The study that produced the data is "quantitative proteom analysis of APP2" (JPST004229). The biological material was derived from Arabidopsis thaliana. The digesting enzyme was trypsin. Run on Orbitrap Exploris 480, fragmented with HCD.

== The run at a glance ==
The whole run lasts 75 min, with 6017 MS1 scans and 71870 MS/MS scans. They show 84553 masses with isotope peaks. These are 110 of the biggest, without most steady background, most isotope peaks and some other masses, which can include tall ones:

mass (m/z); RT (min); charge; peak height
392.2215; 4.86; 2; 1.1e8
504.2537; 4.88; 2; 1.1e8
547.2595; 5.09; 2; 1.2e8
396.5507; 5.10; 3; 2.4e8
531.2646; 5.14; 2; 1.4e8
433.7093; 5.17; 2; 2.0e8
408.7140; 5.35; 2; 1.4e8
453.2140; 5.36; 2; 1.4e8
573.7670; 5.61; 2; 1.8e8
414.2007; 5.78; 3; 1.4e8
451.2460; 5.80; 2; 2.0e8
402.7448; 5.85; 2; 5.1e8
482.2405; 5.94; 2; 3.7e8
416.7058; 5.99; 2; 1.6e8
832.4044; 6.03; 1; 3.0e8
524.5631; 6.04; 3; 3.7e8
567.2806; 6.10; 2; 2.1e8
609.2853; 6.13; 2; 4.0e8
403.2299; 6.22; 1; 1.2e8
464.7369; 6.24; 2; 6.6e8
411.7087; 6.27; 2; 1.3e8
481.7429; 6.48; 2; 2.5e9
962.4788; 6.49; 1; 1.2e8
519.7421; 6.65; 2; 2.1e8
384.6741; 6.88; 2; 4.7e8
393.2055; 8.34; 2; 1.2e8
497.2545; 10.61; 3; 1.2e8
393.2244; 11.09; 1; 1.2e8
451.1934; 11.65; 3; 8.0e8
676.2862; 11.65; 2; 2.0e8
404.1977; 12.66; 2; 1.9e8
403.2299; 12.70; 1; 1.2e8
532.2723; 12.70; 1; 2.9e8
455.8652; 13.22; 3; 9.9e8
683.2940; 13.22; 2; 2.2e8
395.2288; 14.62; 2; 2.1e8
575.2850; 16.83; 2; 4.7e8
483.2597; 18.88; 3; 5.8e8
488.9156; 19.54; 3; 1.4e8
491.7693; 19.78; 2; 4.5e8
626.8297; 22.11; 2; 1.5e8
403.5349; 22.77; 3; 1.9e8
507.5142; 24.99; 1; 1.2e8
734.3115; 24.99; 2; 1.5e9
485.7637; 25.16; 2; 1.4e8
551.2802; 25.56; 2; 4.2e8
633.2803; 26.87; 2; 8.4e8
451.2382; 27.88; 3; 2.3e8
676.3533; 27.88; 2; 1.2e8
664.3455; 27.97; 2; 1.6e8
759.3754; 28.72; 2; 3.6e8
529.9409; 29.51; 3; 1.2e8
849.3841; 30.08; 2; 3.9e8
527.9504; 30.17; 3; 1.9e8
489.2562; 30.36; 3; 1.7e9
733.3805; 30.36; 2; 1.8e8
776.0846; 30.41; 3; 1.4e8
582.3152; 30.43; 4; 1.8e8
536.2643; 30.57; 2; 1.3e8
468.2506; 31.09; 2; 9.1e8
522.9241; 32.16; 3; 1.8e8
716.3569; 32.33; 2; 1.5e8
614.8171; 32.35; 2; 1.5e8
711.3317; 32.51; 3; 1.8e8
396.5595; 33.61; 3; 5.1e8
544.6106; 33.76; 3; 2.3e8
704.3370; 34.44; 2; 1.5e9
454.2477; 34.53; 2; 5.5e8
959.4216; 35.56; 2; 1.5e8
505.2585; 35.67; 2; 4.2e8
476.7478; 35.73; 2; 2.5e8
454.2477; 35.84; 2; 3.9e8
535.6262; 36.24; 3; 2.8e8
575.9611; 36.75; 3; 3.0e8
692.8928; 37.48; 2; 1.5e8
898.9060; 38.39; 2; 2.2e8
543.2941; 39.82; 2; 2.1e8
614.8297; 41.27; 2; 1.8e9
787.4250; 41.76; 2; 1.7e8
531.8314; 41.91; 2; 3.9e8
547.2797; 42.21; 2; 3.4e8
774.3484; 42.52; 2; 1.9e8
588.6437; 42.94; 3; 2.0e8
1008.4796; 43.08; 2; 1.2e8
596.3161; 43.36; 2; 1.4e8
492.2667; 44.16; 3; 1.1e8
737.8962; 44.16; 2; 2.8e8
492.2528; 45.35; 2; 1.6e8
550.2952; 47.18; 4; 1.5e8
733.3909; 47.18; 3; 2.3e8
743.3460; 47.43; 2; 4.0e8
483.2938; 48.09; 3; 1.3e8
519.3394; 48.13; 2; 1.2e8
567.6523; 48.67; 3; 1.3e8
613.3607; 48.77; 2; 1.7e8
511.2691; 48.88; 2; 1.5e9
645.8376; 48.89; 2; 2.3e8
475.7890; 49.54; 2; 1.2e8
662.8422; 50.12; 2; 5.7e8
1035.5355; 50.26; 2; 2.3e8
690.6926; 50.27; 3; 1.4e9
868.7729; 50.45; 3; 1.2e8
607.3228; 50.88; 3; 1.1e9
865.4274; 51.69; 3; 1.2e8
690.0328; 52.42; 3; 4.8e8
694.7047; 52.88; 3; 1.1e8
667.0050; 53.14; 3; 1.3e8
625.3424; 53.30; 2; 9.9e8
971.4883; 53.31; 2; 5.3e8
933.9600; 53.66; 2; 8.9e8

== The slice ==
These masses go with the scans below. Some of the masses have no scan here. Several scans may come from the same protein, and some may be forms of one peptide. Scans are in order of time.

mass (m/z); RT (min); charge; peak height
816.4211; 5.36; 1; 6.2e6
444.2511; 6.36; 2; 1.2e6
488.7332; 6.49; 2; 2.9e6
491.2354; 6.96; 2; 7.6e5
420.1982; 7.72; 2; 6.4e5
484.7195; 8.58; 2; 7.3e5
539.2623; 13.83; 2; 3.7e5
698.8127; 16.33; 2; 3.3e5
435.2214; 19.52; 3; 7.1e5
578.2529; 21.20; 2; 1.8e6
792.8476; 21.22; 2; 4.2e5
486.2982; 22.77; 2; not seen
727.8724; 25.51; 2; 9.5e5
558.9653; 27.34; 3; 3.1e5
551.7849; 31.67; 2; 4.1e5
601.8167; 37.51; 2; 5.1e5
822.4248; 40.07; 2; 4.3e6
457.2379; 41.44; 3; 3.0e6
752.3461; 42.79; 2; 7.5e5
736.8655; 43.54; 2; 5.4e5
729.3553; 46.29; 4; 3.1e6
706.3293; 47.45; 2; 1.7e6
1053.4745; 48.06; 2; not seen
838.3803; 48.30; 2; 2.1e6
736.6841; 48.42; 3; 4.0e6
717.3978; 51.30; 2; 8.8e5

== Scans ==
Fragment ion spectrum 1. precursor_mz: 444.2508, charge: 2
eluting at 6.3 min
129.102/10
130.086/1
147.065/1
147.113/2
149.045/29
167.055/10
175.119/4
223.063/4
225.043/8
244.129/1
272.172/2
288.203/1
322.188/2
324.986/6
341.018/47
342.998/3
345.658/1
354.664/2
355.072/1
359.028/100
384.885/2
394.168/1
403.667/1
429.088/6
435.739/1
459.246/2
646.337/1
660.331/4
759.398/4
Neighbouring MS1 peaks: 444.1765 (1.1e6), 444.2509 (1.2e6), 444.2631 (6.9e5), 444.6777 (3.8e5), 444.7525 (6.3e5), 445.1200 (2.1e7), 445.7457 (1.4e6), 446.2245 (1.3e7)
Putative peptide: KVQDEIR
Certainty: high, 90%
Protein: Cytochrome P450 71B7 (CYP71B7, Q96514) (or a close relative)
Ion assignments:
| m/z | ion |
|---|---|
| 175.12 | y(1)+ |
| 288.20 | y(2)+ |
| 660.33 | y(5)+ |
| 759.40 | y(6)+ |
| 435.74 | p-NH3++ |

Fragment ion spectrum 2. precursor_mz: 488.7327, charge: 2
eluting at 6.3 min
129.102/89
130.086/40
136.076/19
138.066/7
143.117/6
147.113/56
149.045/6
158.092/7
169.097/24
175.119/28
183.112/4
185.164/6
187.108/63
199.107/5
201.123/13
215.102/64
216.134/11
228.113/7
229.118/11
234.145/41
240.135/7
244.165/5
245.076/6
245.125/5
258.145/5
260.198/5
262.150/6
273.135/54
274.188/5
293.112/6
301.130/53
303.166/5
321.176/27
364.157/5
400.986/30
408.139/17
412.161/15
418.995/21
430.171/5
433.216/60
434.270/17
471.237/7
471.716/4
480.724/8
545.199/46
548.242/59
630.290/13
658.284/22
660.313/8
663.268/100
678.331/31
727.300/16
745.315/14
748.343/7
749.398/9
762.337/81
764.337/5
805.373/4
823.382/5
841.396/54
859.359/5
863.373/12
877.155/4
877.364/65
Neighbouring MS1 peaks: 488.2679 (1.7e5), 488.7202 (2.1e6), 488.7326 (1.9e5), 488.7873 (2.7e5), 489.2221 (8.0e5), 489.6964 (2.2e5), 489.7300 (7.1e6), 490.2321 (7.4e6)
Putative peptide: IDASEEANK
Certainty: low, 45%
Could also be: none of these (low, 55%)
Protein: Protein disulfide isomerase-like 1-2 (PDIL1-2, Q9SRG3), if the peptide is right
Ion assignments:
| m/z | ion |
|---|---|
| 147.11 | y(1)+ |
| 748.34 | y(7)+ |
| 863.37 | y(8)+ |
| 229.12 | b(2)+ |
| 129.10 | y(1)-H2O+ |
| 130.09 | y(1)-NH3+ |
| 201.12 | a(2)+ |
Likely co-fragmented peptide: HYEDLSSK, 2+, precursor 489.73. Ions: y(2)+ 234.15, b(2)+ 301.13, y(3)+ 321.18, b(3)+ 430.17, b(4)+ 545.20, b(5)+ 658.28, y(6)+ 678.33, b(6)+ 745.32, y(7)+ 841.40

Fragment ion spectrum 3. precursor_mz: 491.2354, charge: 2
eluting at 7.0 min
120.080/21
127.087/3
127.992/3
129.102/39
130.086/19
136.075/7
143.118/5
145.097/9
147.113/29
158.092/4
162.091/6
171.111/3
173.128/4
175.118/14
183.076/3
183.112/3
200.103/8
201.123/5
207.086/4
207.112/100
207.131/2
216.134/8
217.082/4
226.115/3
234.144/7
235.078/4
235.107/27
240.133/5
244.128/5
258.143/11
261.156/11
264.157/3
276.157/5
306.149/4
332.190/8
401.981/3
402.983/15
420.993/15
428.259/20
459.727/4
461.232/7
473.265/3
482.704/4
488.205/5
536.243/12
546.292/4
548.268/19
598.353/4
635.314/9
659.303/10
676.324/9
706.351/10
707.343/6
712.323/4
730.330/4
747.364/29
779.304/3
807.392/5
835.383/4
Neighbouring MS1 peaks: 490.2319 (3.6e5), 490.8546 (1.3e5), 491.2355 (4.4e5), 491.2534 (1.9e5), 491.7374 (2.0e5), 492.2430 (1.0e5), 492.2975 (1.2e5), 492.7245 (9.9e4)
Putative peptide: SFAQSEANK
Certainty: very high, 99%
Protein: N-acetyltransferase domain-containing protein (AXX17_At5g11070, A0A178UG73)
Ion assignments:
| m/z | ion |
|---|---|
| 147.11 | y(1)+ |
| 261.16 | y(2)+ |
| 332.19 | y(3)+ |
| 461.23 | y(4)+ |
| 548.27 | y(5)+ |
| 676.32 | y(6)+ |
| 747.36 | y(7)+ |
| 235.11 | b(2)+ |
| 306.15 | b(3)+ |
| 129.10 | y(1)-H2O+ |
| 130.09 | y(1)-NH3+ |
| 244.13 | y(2)-NH3+ |
| 659.30 | y(6)-NH3+ |
| 730.33 | y(7)-NH3+ |
| 207.11 | a(2)+ |
| 200.10 | internal-AQ |
| 217.08 | internal-SE |
| 120.08 | imm F |

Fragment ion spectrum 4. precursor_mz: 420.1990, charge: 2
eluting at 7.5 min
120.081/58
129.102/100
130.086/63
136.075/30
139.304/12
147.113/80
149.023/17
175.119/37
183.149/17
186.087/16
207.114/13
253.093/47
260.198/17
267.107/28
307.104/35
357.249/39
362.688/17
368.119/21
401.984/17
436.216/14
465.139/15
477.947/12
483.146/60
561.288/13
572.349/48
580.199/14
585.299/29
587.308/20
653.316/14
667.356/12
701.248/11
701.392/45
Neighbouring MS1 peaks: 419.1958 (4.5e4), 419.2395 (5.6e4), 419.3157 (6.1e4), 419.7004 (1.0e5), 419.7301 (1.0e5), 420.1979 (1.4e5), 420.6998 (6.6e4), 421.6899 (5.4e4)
Putative peptide: DHDDPLK
Certainty: very high, 99%
Protein: Sm-like protein LSM7 (LSM7, Q9SI54)
Ion assignments:
| m/z | ion |
|---|---|
| 147.11 | y(1)+ |
| 260.20 | y(2)+ |
| 357.25 | y(3)+ |
| 587.31 | y(5)+ |
| 362.69 | y(6)++ |
| 253.09 | b(2)+ |
| 368.12 | b(3)+ |
| 483.15 | b(4)+ |
| 580.20 | b(5)+ |
| 129.10 | y(1)-H2O+ |
| 130.09 | y(1)-NH3+ |
| 465.14 | b(4)-H2O+ |

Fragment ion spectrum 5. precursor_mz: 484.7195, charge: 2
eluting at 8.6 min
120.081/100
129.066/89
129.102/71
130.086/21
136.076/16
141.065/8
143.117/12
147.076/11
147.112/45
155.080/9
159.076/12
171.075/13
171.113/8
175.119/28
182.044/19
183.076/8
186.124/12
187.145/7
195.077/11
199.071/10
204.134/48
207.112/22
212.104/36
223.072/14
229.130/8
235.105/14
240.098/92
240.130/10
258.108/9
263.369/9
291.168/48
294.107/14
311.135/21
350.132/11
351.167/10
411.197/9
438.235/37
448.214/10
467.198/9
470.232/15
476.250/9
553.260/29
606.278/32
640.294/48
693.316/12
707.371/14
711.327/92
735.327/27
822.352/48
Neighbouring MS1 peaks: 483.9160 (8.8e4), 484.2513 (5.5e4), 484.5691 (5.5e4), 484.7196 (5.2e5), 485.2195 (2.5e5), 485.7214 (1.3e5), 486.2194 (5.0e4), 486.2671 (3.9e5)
Putative peptide: EQASDFSGK
Certainty: very high, 99%
Protein: Aldehyde dehydrogenase family 3 member I1, chloroplastic (ALDH3I1, Q8W033)
Ion assignments:
| m/z | ion |
|---|---|
| 147.11 | y(1)+ |
| 204.13 | y(2)+ |
| 291.17 | y(3)+ |
| 438.24 | y(4)+ |
| 553.26 | y(5)+ |
| 640.29 | y(6)+ |
| 711.33 | y(7)+ |
| 258.11 | b(2)+ |
| 129.10 | y(1)-H2O+ |
| 130.09 | y(1)-NH3+ |
| 186.12 | y(2)-H2O+ |
| 693.32 | y(7)-H2O+ |
| 822.35 | y(8)-NH3+ |
| 411.20 | y(8)-H2O++ |
| 240.10 | b(2)-H2O+ |
| 311.14 | b(3)-H2O+ |
| 141.07 | internal-AS-H2O |
| 159.08 | internal-AS |
| 350.13 | internal-SDF |
| 120.08 | imm F |

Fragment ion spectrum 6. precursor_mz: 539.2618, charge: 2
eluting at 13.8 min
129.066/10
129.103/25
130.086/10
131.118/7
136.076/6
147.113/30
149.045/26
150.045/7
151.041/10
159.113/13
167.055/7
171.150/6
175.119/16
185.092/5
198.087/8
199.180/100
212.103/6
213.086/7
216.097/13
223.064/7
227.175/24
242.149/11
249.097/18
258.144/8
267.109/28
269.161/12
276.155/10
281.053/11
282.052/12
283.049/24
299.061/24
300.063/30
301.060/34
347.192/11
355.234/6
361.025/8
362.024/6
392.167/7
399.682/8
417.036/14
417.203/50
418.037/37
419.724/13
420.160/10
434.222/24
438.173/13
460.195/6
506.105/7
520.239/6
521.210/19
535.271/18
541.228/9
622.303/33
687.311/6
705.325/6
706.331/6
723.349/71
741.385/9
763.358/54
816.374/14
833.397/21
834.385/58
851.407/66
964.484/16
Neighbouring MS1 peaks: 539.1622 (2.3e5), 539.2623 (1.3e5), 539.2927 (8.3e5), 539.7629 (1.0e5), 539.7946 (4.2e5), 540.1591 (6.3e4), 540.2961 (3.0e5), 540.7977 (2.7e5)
Putative peptide: GASVGSVSEER
Certainty: high, 90%
Protein: Peptidyl-prolyl cis-trans isomerase FKBP20-1 (FKBP20-1, Q9M2S7)
Ion assignments:
| m/z | ion |
|---|---|
| 175.12 | y(1)+ |
| 520.24 | y(4)+ |
| 706.33 | y(6)+ |
| 763.36 | y(7)+ |
| 129.07 | b(2)+ |
| 216.10 | b(3)+ |
| 198.09 | b(3)-H2O+ |
Likely co-fragmented peptide: LLQTSTSAEK, 2+, precursor 539.29. Ions: y(1)+ 147.11, b(2)+ 227.18, y(2)+ 276.16, y(3)+ 347.19, b(3)+ 355.23, y(4)+ 434.22, y(5)+ 535.27, y(6)+ 622.30, y(7)+ 723.35, y(8)+ 851.41

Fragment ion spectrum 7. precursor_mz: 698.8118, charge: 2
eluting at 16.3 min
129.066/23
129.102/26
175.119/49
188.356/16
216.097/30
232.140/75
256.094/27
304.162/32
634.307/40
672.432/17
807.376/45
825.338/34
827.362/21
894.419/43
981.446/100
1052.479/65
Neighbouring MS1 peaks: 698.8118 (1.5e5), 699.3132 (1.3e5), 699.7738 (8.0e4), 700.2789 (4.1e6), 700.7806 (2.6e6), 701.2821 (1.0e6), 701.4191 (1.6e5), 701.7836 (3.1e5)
Putative peptide: GASEASSSSITDER
Certainty: high, 95%
Protein: Uncharacterized TPR repeat-containing protein At2g32450 (At2g32450, Q8S8L9)
Ion assignments:
| m/z | ion |
|---|---|
| 175.12 | y(1)+ |
| 304.16 | y(2)+ |
| 807.38 | y(7)+ |
| 894.42 | y(8)+ |
| 981.45 | y(9)+ |
| 1052.48 | y(10)+ |
| 129.07 | b(2)+ |
| 216.10 | b(3)+ |

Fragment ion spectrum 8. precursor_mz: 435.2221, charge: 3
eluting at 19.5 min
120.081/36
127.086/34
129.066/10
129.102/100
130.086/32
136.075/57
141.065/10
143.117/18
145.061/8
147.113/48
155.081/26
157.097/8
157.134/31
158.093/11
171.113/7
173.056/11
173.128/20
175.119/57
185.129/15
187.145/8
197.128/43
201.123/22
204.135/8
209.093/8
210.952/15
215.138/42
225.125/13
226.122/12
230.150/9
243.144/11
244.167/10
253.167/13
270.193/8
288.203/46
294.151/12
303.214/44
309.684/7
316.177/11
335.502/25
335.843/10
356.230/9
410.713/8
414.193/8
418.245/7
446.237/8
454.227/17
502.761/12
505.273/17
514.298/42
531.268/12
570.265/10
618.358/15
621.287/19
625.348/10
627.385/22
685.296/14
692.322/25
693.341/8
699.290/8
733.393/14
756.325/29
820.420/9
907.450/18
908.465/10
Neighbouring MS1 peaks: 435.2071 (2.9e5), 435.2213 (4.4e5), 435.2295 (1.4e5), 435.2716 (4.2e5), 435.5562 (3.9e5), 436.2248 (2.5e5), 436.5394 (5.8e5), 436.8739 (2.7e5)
Putative peptide: ELGPSSDISDKR
Certainty: very high, 99%
Protein: Uncharacterized TPR repeat-containing protein At2g32450 (At2g32450, Q8S8L9)
Ion assignments:
| m/z | ion |
|---|---|
| 175.12 | y(1)+ |
| 303.21 | y(2)+ |
| 418.25 | y(3)+ |
| 505.27 | y(4)+ |
| 618.36 | y(5)+ |
| 309.68 | y(5)++ |
| 733.39 | y(6)+ |
| 820.42 | y(7)+ |
| 410.71 | y(7)++ |
| 907.45 | y(8)+ |
| 454.23 | y(8)++ |
| 502.76 | y(9)++ |
| 531.27 | y(10)++ |
| 158.09 | y(1)-NH3+ |
| 225.13 | b(2)-H2O+ |
| 215.14 | a(2)+ |

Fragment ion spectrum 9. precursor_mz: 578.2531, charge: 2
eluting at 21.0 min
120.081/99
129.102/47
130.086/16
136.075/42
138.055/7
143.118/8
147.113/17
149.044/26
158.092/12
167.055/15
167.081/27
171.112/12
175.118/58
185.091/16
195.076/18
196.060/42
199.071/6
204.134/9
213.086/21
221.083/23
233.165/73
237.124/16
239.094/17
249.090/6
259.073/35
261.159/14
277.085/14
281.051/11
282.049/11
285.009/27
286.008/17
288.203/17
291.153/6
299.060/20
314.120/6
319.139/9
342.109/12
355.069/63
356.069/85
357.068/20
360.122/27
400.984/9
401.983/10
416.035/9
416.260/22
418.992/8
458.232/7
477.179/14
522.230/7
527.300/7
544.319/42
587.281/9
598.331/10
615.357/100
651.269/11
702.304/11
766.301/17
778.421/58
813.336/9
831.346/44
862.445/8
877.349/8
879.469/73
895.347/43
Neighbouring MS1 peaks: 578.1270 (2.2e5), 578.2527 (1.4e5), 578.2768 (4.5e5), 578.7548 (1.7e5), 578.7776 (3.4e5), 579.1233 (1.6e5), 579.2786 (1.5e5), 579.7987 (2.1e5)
Putative peptide: FIEDEAM[+15.9949]ER
Certainty: very high, 99%
Protein: Probable ribosome-binding factor A, chloroplastic (At4g34730, O65693)
Ion assignments:
| m/z | ion |
|---|---|
| 175.12 | y(1)+ |
| 522.23 | y(4)+ |
| 651.27 | y(5)+ |
| 766.30 | y(6)+ |
| 895.35 | y(7)+ |
| 261.16 | b(2)+ |
| 158.09 | y(1)-NH3+ |
| 458.23 | y(4)-CH4SO+ |
| 587.28 | y(5)-CH4SO+ |
| 702.30 | y(6)-CH4SO+ |
| 831.35 | y(7)-CH4SO+ |
| 233.17 | a(2)+ |
| 120.08 | imm F |
Likely co-fragmented peptide: EM[+15.9949]TYAQQLR, 2+, precursor 578.28. Ions: b(2)+ 277.09, y(2)+ 288.20, y(3)+ 416.26, y(4)+ 544.32, y(5)+ 615.36, y(6)+ 778.42, y(7)+ 879.47

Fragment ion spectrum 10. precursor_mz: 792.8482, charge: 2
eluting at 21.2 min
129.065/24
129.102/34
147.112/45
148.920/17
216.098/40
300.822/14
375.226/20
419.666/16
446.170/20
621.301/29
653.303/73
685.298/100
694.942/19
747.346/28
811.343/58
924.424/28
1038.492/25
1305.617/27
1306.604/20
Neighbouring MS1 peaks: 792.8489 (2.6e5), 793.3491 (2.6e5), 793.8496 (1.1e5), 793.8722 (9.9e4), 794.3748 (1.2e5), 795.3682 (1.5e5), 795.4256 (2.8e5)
Putative peptide: TNPSM[+15.9949]NLSM[+15.9949]SDVEK
Certainty: high, 90%
Protein: Actin-related protein 7 (ARP7, Q8L4Y5)
Ion assignments:
| m/z | ion |
|---|---|
| 147.11 | y(1)+ |
| 375.23 | y(3)+ |
| 811.34 | y(7)+ |
| 924.42 | y(8)+ |
| 1038.49 | y(9)+ |
| 685.30 | y(12)++ |
| 216.10 | b(2)+ |
| 129.10 | y(1)-H2O+ |
| 747.35 | y(7)-CH4SO+ |
| 653.30 | y(12)-CH4SO++ |
| 446.17 | internal-NPSM[+15.9949] |

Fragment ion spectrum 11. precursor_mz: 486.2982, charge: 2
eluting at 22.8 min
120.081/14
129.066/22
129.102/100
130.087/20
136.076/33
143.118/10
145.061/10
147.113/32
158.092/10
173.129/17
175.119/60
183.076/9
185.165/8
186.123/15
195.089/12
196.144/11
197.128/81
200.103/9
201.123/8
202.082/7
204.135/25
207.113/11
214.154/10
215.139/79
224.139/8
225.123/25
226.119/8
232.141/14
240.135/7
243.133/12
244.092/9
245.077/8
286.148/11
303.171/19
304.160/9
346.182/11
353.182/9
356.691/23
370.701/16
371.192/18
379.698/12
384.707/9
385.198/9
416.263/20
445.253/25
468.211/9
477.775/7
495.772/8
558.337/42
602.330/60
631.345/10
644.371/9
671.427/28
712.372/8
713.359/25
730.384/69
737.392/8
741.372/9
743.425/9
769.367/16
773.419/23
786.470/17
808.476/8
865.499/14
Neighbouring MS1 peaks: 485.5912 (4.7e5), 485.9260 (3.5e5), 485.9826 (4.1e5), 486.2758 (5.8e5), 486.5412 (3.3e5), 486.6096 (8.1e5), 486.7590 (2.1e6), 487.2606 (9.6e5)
Putative peptide: GKDVAIAGLK
Certainty: low, 60%
Could also be: none of these (low, 40%)
Protein: Probable ribosome-binding factor A, chloroplastic (At4g34730, O65693), if the peptide is right
Ion assignments:
| m/z | ion |
|---|---|
| 147.11 | y(1)+ |
| 786.47 | y(8)+ |
| 186.12 | b(2)+ |
| 129.10 | y(1)-H2O+ |
| 130.09 | y(1)-NH3+ |
| 477.78 | p-NH3++ |
Likely co-fragmented peptide: QLVNHGHILVNGR, 3+, precursor 486.28. Ions: y(1)+ 175.12, y(2)+ 232.14, y(3)+ 346.18, y(4)+ 445.25, y(5)+ 558.34, y(7)+ 808.48, y(8)+ 865.50

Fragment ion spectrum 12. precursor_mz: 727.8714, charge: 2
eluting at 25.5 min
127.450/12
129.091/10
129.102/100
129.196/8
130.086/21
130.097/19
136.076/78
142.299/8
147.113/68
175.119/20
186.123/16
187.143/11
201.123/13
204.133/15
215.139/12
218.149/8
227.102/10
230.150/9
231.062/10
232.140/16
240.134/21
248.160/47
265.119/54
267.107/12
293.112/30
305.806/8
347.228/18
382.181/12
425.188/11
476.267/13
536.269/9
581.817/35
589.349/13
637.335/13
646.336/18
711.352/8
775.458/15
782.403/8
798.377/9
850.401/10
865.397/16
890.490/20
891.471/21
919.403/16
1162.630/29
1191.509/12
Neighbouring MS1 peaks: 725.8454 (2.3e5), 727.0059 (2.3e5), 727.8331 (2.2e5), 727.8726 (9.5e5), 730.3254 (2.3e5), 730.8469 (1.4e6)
Putative peptide: YESGKDSVLEVTK
Certainty: very high, 99%
Protein: Early nodulin-like protein 14 (ENODL14, Q9SK27)
Ion assignments:
| m/z | ion |
|---|---|
| 147.11 | y(1)+ |
| 248.16 | y(2)+ |
| 347.23 | y(3)+ |
| 476.27 | y(4)+ |
| 589.35 | y(5)+ |
| 775.46 | y(7)+ |
| 890.49 | y(8)+ |
| 1162.63 | y(11)+ |
| 581.82 | y(11)++ |
| 646.34 | y(12)++ |
| 293.11 | b(2)+ |
| 129.10 | y(1)-H2O+ |
| 130.09 | y(1)-NH3+ |
| 230.15 | y(2)-H2O+ |
| 637.34 | y(12)-H2O++ |
| 425.19 | b(8)-NH3++ |
| 265.12 | a(2)+ |
| 186.12 | internal-GK |
| 201.12 | internal-VT |
| 136.08 | imm Y |

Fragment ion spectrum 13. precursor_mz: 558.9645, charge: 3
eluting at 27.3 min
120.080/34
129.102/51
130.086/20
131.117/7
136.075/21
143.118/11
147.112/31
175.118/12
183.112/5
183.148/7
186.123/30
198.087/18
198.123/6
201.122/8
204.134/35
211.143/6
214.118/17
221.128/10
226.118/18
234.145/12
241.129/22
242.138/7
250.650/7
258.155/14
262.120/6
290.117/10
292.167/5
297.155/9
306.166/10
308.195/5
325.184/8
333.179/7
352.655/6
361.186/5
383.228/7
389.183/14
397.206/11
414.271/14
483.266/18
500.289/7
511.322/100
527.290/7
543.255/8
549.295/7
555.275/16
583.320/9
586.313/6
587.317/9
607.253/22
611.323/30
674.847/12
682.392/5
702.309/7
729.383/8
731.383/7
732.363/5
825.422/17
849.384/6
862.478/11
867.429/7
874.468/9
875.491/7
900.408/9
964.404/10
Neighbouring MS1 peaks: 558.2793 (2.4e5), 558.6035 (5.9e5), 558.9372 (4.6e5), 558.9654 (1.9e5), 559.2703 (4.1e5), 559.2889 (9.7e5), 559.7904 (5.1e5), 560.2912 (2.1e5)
Putative peptide: NVLPSSTNPTRPYTK
Certainty: high, 85%
Could also be: none of these (very low, 15%)
Protein: Urease (URE, Q9SR52)
Ion assignments:
| m/z | ion |
|---|---|
| 147.11 | y(1)+ |
| 862.48 | y(7)+ |
| 674.85 | y(12)++ |
| 731.38 | y(13)++ |
| 214.12 | b(2)+ |
| 129.10 | y(1)-H2O+ |
| 130.09 | y(1)-NH3+ |
| 186.12 | a(2)+ |
| 136.08 | imm Y |

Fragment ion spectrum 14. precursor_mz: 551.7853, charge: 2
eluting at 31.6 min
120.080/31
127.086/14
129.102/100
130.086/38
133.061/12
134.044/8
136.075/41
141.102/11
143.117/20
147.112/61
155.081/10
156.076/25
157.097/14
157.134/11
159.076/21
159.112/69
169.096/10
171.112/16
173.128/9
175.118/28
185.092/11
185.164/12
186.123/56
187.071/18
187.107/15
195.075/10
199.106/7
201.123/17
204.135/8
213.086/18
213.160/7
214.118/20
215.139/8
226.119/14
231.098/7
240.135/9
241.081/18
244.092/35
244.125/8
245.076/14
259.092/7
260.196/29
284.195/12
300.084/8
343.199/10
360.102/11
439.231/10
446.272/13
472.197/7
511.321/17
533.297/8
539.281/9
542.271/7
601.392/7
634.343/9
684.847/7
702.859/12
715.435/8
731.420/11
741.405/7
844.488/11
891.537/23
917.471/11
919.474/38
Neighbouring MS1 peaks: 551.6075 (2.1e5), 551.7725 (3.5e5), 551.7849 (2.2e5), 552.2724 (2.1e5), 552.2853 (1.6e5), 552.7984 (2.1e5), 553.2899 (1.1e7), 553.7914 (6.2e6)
Putative peptide: EEENDLLIK
Certainty: very high, 99%
Protein: Cytochrome P450 71B7 (CYP71B7, Q96514)
Ion assignments:
| m/z | ion |
|---|---|
| 147.11 | y(1)+ |
| 260.20 | y(2)+ |
| 601.39 | y(5)+ |
| 715.44 | y(6)+ |
| 259.09 | b(2)+ |
| 129.10 | y(1)-H2O+ |
| 130.09 | y(1)-NH3+ |
| 241.08 | b(2)-H2O+ |
| 231.10 | a(2)+ |

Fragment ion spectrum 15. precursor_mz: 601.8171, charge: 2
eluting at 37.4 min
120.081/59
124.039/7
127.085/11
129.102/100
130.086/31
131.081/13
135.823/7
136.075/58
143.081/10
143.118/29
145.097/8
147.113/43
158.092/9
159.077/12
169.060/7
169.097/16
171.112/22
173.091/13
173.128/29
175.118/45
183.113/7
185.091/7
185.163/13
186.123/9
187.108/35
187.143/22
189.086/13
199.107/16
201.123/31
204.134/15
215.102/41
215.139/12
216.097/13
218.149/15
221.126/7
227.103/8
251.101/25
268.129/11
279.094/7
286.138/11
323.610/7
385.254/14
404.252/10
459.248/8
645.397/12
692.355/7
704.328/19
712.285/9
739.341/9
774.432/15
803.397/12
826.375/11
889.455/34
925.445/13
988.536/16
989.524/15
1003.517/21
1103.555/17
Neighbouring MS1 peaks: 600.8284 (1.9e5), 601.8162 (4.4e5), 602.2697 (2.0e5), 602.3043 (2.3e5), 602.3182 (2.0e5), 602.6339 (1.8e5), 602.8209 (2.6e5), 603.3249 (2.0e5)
Putative peptide: VDVDELQSVAK
Certainty: very high, 99%
Protein: Thioredoxin H4 (TRX4, Q39239)
Ion assignments:
| m/z | ion |
|---|---|
| 147.11 | y(1)+ |
| 218.15 | y(2)+ |
| 404.25 | y(4)+ |
| 645.40 | y(6)+ |
| 774.43 | y(7)+ |
| 889.46 | y(8)+ |
| 988.54 | y(9)+ |
| 1103.56 | y(10)+ |
| 215.10 | b(2)+ |
| 129.10 | y(1)-H2O+ |
| 130.09 | y(1)-NH3+ |
| 201.12 | y(2)-NH3+ |
| 187.11 | a(2)+ |

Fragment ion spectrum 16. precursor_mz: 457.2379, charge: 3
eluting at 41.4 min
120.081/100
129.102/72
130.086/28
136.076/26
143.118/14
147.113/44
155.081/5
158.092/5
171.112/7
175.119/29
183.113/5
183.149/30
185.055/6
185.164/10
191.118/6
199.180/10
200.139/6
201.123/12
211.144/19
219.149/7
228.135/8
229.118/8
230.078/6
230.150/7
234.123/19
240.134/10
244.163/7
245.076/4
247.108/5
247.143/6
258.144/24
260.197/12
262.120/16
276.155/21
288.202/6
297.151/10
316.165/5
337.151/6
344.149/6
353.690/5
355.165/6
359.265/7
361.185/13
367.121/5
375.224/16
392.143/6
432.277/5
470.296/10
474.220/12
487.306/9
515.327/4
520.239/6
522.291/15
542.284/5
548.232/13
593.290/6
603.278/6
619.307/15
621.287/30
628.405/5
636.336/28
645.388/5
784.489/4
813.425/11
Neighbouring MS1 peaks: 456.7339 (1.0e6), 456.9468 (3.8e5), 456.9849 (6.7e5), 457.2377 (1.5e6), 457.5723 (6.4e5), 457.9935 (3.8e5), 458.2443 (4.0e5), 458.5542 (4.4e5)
Putative peptide: TKEDFINFVEK
Certainty: very high, 99%
Protein: Protein disulfide isomerase-like 1-2 (PDIL1-2, Q9SRG3)
Ion assignments:
| m/z | ion |
|---|---|
| 147.11 | y(1)+ |
| 276.16 | y(2)+ |
| 375.22 | y(3)+ |
| 522.29 | y(4)+ |
| 636.34 | y(5)+ |
| 230.15 | b(2)+ |
| 474.22 | b(4)+ |
| 621.29 | b(5)+ |
| 129.10 | y(1)-H2O+ |
| 130.09 | y(1)-NH3+ |
| 258.14 | y(2)-H2O+ |
| 619.31 | y(5)-NH3+ |
| 603.28 | b(5)-H2O+ |
| 593.29 | a(5)+ |
| 361.19 | internal-NFV |
| 392.14 | internal-EDF |
| 520.24 | internal-KEDF |
| 120.08 | imm F |

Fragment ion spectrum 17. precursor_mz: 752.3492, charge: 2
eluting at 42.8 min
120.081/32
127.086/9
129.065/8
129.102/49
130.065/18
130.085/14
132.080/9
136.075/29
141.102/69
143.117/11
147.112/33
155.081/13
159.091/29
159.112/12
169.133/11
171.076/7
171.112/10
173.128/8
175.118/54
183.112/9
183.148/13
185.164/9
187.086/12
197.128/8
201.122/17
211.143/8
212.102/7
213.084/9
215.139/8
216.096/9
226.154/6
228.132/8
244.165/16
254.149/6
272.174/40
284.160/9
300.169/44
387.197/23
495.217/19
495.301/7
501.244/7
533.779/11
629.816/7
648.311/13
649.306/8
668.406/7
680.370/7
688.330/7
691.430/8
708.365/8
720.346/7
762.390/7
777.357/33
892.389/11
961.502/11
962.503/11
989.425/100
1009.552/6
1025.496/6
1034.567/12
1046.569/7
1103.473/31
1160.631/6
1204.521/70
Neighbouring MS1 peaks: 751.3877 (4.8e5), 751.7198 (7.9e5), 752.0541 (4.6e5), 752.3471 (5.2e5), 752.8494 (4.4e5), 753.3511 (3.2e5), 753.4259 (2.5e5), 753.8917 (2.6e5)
Putative peptide: LWTNPDEFNPDR
Certainty: very high, 99%
Protein: Cytochrome P450 71B7 (CYP71B7, Q96514) (or a close relative)
Ion assignments:
| m/z | ion |
|---|---|
| 175.12 | y(1)+ |
| 387.20 | y(3)+ |
| 501.24 | y(4)+ |
| 648.31 | y(5)+ |
| 777.36 | y(6)+ |
| 892.39 | y(7)+ |
| 989.43 | y(8)+ |
| 495.22 | y(8)++ |
| 1103.47 | y(9)+ |
| 1204.52 | y(10)+ |
| 300.17 | b(2)+ |
| 272.17 | a(2)+ |
| 212.10 | internal-NP |
| 213.08 | internal-PD |
| 216.10 | internal-TN |
| 120.08 | imm F |
| 159.09 | imm W |

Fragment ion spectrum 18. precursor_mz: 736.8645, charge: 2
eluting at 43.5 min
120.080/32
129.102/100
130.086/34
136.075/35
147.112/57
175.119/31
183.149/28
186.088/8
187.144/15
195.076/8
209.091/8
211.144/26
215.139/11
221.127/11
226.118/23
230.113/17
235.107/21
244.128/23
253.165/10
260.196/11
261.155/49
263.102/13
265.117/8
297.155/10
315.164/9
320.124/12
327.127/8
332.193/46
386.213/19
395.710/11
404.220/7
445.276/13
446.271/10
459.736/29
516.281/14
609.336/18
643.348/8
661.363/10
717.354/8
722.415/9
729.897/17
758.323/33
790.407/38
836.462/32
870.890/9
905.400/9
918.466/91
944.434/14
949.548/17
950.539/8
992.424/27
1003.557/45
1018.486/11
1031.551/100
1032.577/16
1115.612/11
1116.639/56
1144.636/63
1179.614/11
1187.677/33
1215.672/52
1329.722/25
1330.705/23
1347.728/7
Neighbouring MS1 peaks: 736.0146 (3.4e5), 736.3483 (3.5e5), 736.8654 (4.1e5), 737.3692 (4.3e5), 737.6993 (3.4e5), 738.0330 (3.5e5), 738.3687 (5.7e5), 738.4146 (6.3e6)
Putative peptide: TQM[+15.9949]M[+15.9949]INIYSIAR
Certainty: high, 90%
Protein: Cytochrome P450 71B7 (CYP71B7, Q96514)
Ion assignments:
| m/z | ion |
|---|---|
| 175.12 | y(1)+ |
| 446.27 | y(4)+ |
| 609.34 | y(5)+ |
| 722.42 | y(6)+ |
| 836.46 | y(7)+ |
| 949.55 | y(8)+ |
| 230.11 | b(2)+ |
| 1032.58 | y(9)-CH4SO+ |
| 1179.61 | y(10)-CH4SO+ |
| 136.08 | imm Y |

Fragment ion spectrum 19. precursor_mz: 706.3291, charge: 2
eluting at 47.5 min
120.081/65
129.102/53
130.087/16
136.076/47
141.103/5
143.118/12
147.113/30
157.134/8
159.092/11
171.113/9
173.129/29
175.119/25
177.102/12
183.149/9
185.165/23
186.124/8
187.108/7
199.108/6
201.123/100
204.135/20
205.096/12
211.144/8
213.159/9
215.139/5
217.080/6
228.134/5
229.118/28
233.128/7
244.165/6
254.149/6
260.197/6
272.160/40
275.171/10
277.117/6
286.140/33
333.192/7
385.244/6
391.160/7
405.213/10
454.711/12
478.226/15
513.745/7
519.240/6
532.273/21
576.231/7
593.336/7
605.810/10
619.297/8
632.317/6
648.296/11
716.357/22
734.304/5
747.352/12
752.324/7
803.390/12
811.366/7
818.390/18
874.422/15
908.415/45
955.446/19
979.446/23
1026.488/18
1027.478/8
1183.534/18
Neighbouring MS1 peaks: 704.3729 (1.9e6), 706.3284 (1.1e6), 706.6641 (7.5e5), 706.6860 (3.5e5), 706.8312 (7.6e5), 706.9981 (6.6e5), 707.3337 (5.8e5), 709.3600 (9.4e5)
Putative peptide: DIGFAPYGEEWK
Certainty: very high, 99%
Protein: Cytochrome P450 71B7 (CYP71B7, Q96514) (or a close relative)
Ion assignments:
| m/z | ion |
|---|---|
| 147.11 | y(1)+ |
| 333.19 | y(2)+ |
| 648.30 | y(5)+ |
| 811.37 | y(6)+ |
| 908.42 | y(7)+ |
| 454.71 | y(7)++ |
| 979.45 | y(8)+ |
| 1183.53 | y(10)+ |
| 229.12 | b(2)+ |
| 286.14 | b(3)+ |
| 129.10 | y(1)-H2O+ |
| 130.09 | y(1)-NH3+ |
| 201.12 | a(2)+ |
| 143.12 | internal-IG-CO |
| 171.11 | internal-IG |
| 177.10 | internal-GF-CO |
| 205.10 | internal-GF |
| 576.23 | internal-PYGEE |
| 120.08 | imm F |
| 136.08 | imm Y |
| 159.09 | imm W |

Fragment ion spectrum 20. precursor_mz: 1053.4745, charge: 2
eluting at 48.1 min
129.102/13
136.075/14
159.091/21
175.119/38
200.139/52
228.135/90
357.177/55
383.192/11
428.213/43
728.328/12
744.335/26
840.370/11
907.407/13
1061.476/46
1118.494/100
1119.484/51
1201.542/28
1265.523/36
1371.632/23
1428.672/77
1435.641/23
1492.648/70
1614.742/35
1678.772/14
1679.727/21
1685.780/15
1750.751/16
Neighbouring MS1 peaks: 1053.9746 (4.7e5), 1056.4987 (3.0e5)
Putative peptide: NLEAWGGLM[+15.9949]GPGYNYYER
Certainty: very high, 99%
Protein: PLAT domain-containing protein 2 (PLAT2, Q9SIE7)
Ion assignments:
| m/z | ion |
|---|---|
| 175.12 | y(1)+ |
| 744.34 | y(5)+ |
| 907.41 | y(6)+ |
| 1061.48 | y(8)+ |
| 1118.49 | y(9)+ |
| 1265.52 | y(10)+ |
| 1435.64 | y(12)+ |
| 1492.65 | y(13)+ |
| 228.14 | b(2)+ |
| 357.18 | b(3)+ |
| 428.21 | b(4)+ |
| 728.33 | b(7)+ |
| 1371.63 | y(12)-CH4SO+ |
| 1614.74 | y(14)-CH4SO+ |
| 1685.78 | y(15)-CH4SO+ |
| 200.14 | a(2)+ |
| 136.08 | imm Y |
| 159.09 | imm W |

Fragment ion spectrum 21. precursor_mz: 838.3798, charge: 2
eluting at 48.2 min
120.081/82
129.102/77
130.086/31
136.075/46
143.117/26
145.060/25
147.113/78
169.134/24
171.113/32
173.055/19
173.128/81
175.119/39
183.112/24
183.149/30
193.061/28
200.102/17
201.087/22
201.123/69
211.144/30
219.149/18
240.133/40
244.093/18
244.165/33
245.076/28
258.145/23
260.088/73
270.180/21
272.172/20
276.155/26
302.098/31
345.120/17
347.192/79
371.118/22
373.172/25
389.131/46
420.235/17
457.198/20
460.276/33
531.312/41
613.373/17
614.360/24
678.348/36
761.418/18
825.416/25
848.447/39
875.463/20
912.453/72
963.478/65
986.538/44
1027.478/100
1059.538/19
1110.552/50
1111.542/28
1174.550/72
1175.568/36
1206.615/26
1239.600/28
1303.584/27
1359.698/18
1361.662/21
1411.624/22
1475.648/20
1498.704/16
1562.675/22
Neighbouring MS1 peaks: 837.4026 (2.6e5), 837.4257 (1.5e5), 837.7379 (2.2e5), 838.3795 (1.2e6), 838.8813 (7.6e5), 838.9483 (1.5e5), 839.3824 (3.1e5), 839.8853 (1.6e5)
Putative peptide: LSGDEFDSFM[+15.9949]ALAEK
Certainty: very high, 99%
Protein: Protein disulfide isomerase-like 1-2 (PDIL1-2, Q9SRG3)
Ion assignments:
| m/z | ion |
|---|---|
| 147.11 | y(1)+ |
| 276.16 | y(2)+ |
| 347.19 | y(3)+ |
| 460.28 | y(4)+ |
| 531.31 | y(5)+ |
| 678.35 | y(6)+ |
| 825.42 | y(7)+ |
| 912.45 | y(8)+ |
| 1027.48 | y(9)+ |
| 1174.55 | y(10)+ |
| 1303.58 | y(11)+ |
| 1475.65 | y(13)+ |
| 1562.68 | y(14)+ |
| 201.12 | b(2)+ |
| 258.15 | b(3)+ |
| 373.17 | b(4)+ |
| 129.10 | y(1)-H2O+ |
| 130.09 | y(1)-NH3+ |
| 761.42 | y(7)-CH4SO+ |
| 848.45 | y(8)-CH4SO+ |
| 963.48 | y(9)-CH4SO+ |
| 1110.55 | y(10)-CH4SO+ |
| 183.11 | b(2)-H2O+ |
| 240.13 | b(3)-H2O+ |
| 173.13 | a(2)+ |
| 145.06 | internal-SG |
| 173.06 | internal-GD |
| 201.09 | internal-AE |
| 245.08 | internal-DE |
| 260.09 | internal-SGD |
| 302.10 | internal-GDE |
| 389.13 | internal-SGDE |
| 120.08 | imm F |

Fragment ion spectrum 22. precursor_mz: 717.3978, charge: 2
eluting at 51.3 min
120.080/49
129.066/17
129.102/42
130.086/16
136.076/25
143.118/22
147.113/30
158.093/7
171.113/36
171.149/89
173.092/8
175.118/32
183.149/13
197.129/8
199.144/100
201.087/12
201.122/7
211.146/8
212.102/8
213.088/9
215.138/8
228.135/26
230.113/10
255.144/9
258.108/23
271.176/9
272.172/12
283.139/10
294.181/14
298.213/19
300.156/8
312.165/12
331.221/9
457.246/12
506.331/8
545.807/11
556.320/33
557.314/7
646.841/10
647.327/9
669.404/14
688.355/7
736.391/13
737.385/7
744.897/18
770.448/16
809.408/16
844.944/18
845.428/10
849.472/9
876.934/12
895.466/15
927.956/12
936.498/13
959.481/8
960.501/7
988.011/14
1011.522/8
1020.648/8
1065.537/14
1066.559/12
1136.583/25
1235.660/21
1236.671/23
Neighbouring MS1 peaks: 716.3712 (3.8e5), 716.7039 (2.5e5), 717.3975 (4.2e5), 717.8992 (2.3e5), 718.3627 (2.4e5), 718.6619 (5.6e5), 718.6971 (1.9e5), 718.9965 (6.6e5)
Putative peptide: VVVAESLDDIVFK
Certainty: very high, 99%
Protein: Protein disulfide isomerase-like 1-2 (PDIL1-2, Q9SRG3)
Ion assignments:
| m/z | ion |
|---|---|
| 147.11 | y(1)+ |
| 294.18 | y(2)+ |
| 506.33 | y(4)+ |
| 736.39 | y(6)+ |
| 849.47 | y(7)+ |
| 936.50 | y(8)+ |
| 1065.54 | y(9)+ |
| 1136.58 | y(10)+ |
| 1235.66 | y(11)+ |
| 199.14 | b(2)+ |
| 298.21 | b(3)+ |
| 129.10 | y(1)-H2O+ |
| 130.09 | y(1)-NH3+ |
| 171.15 | a(2)+ |
| 300.16 | internal-VAE |
| 120.08 | imm F |
| 1236.67 | y(11)+ isotope |

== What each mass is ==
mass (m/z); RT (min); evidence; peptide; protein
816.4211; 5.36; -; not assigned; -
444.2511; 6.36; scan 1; KVQDEIR; CYP71B7 (or a close relative)
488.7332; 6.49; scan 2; IDASEEANK (only a guess); PDIL1-2, if the peptide is right
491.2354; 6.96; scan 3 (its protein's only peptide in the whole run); SFAQSEANK; N-acetyltransferase domain-containing protein (A0A178UG73) (rests on one peptide)
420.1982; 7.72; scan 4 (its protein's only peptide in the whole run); DHDDPLK; LSM7 (rests on one peptide)
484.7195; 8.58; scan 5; EQASDFSGK; ALDH3I1
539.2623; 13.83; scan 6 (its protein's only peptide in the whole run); GASVGSVSEER; FKBP20-1 (rests on one peptide)
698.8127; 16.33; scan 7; GASEASSSSITDER; At2g32450
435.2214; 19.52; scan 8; ELGPSSDISDKR; At2g32450
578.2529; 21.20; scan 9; FIEDEAM[+15.9949]ER; At4g34730
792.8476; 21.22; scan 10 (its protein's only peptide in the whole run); TNPSM[+15.9949]NLSM[+15.9949]SDVEK; ARP7 (rests on one peptide)
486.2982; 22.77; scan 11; GKDVAIAGLK (uncertain); At4g34730, if the peptide is right
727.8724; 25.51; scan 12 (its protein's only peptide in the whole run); YESGKDSVLEVTK; ENODL14 (rests on one peptide)
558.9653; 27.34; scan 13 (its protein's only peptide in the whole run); NVLPSSTNPTRPYTK; URE (rests on one peptide)
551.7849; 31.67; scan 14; EEENDLLIK; CYP71B7
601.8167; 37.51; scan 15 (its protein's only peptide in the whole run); VDVDELQSVAK; TRX4 (rests on one peptide)
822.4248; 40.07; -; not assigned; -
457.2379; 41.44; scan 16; TKEDFINFVEK; PDIL1-2
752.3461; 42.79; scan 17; LWTNPDEFNPDR; CYP71B7 (or a close relative)
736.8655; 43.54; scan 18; TQM[+15.9949]M[+15.9949]INIYSIAR; CYP71B7
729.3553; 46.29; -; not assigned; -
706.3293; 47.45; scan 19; DIGFAPYGEEWK; CYP71B7 (or a close relative)
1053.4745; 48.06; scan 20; NLEAWGGLM[+15.9949]GPGYNYYER; PLAT2
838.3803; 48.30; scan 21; LSGDEFDSFM[+15.9949]ALAEK; PDIL1-2
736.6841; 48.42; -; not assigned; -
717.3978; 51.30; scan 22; VVVAESLDDIVFK; PDIL1-2

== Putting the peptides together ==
- Scans 1, 14, 17, 18 and 19: 5 peptides of Cytochrome P450 71B7 (CYP71B7, Q96514). These scans cover residues 114-125, 149-157, 331-337, 395-406 and 410-421 of its 504 residues. 3 of the peptides could also come from a close relative.
- Scans 7 and 8: 2 peptides of Uncharacterized TPR repeat-containing protein At2g32450 (At2g32450, Q8S8L9). These scans cover residues 103-116 and 184-195 of its 802 residues.
- Scans 16, 21 and 22: 3 peptides of Protein disulfide isomerase-like 1-2 (PDIL1-2, Q9SRG3). These scans cover residues 170-184, 376-388 and 467-477 of its 508 residues. Scan 2 may belong here too.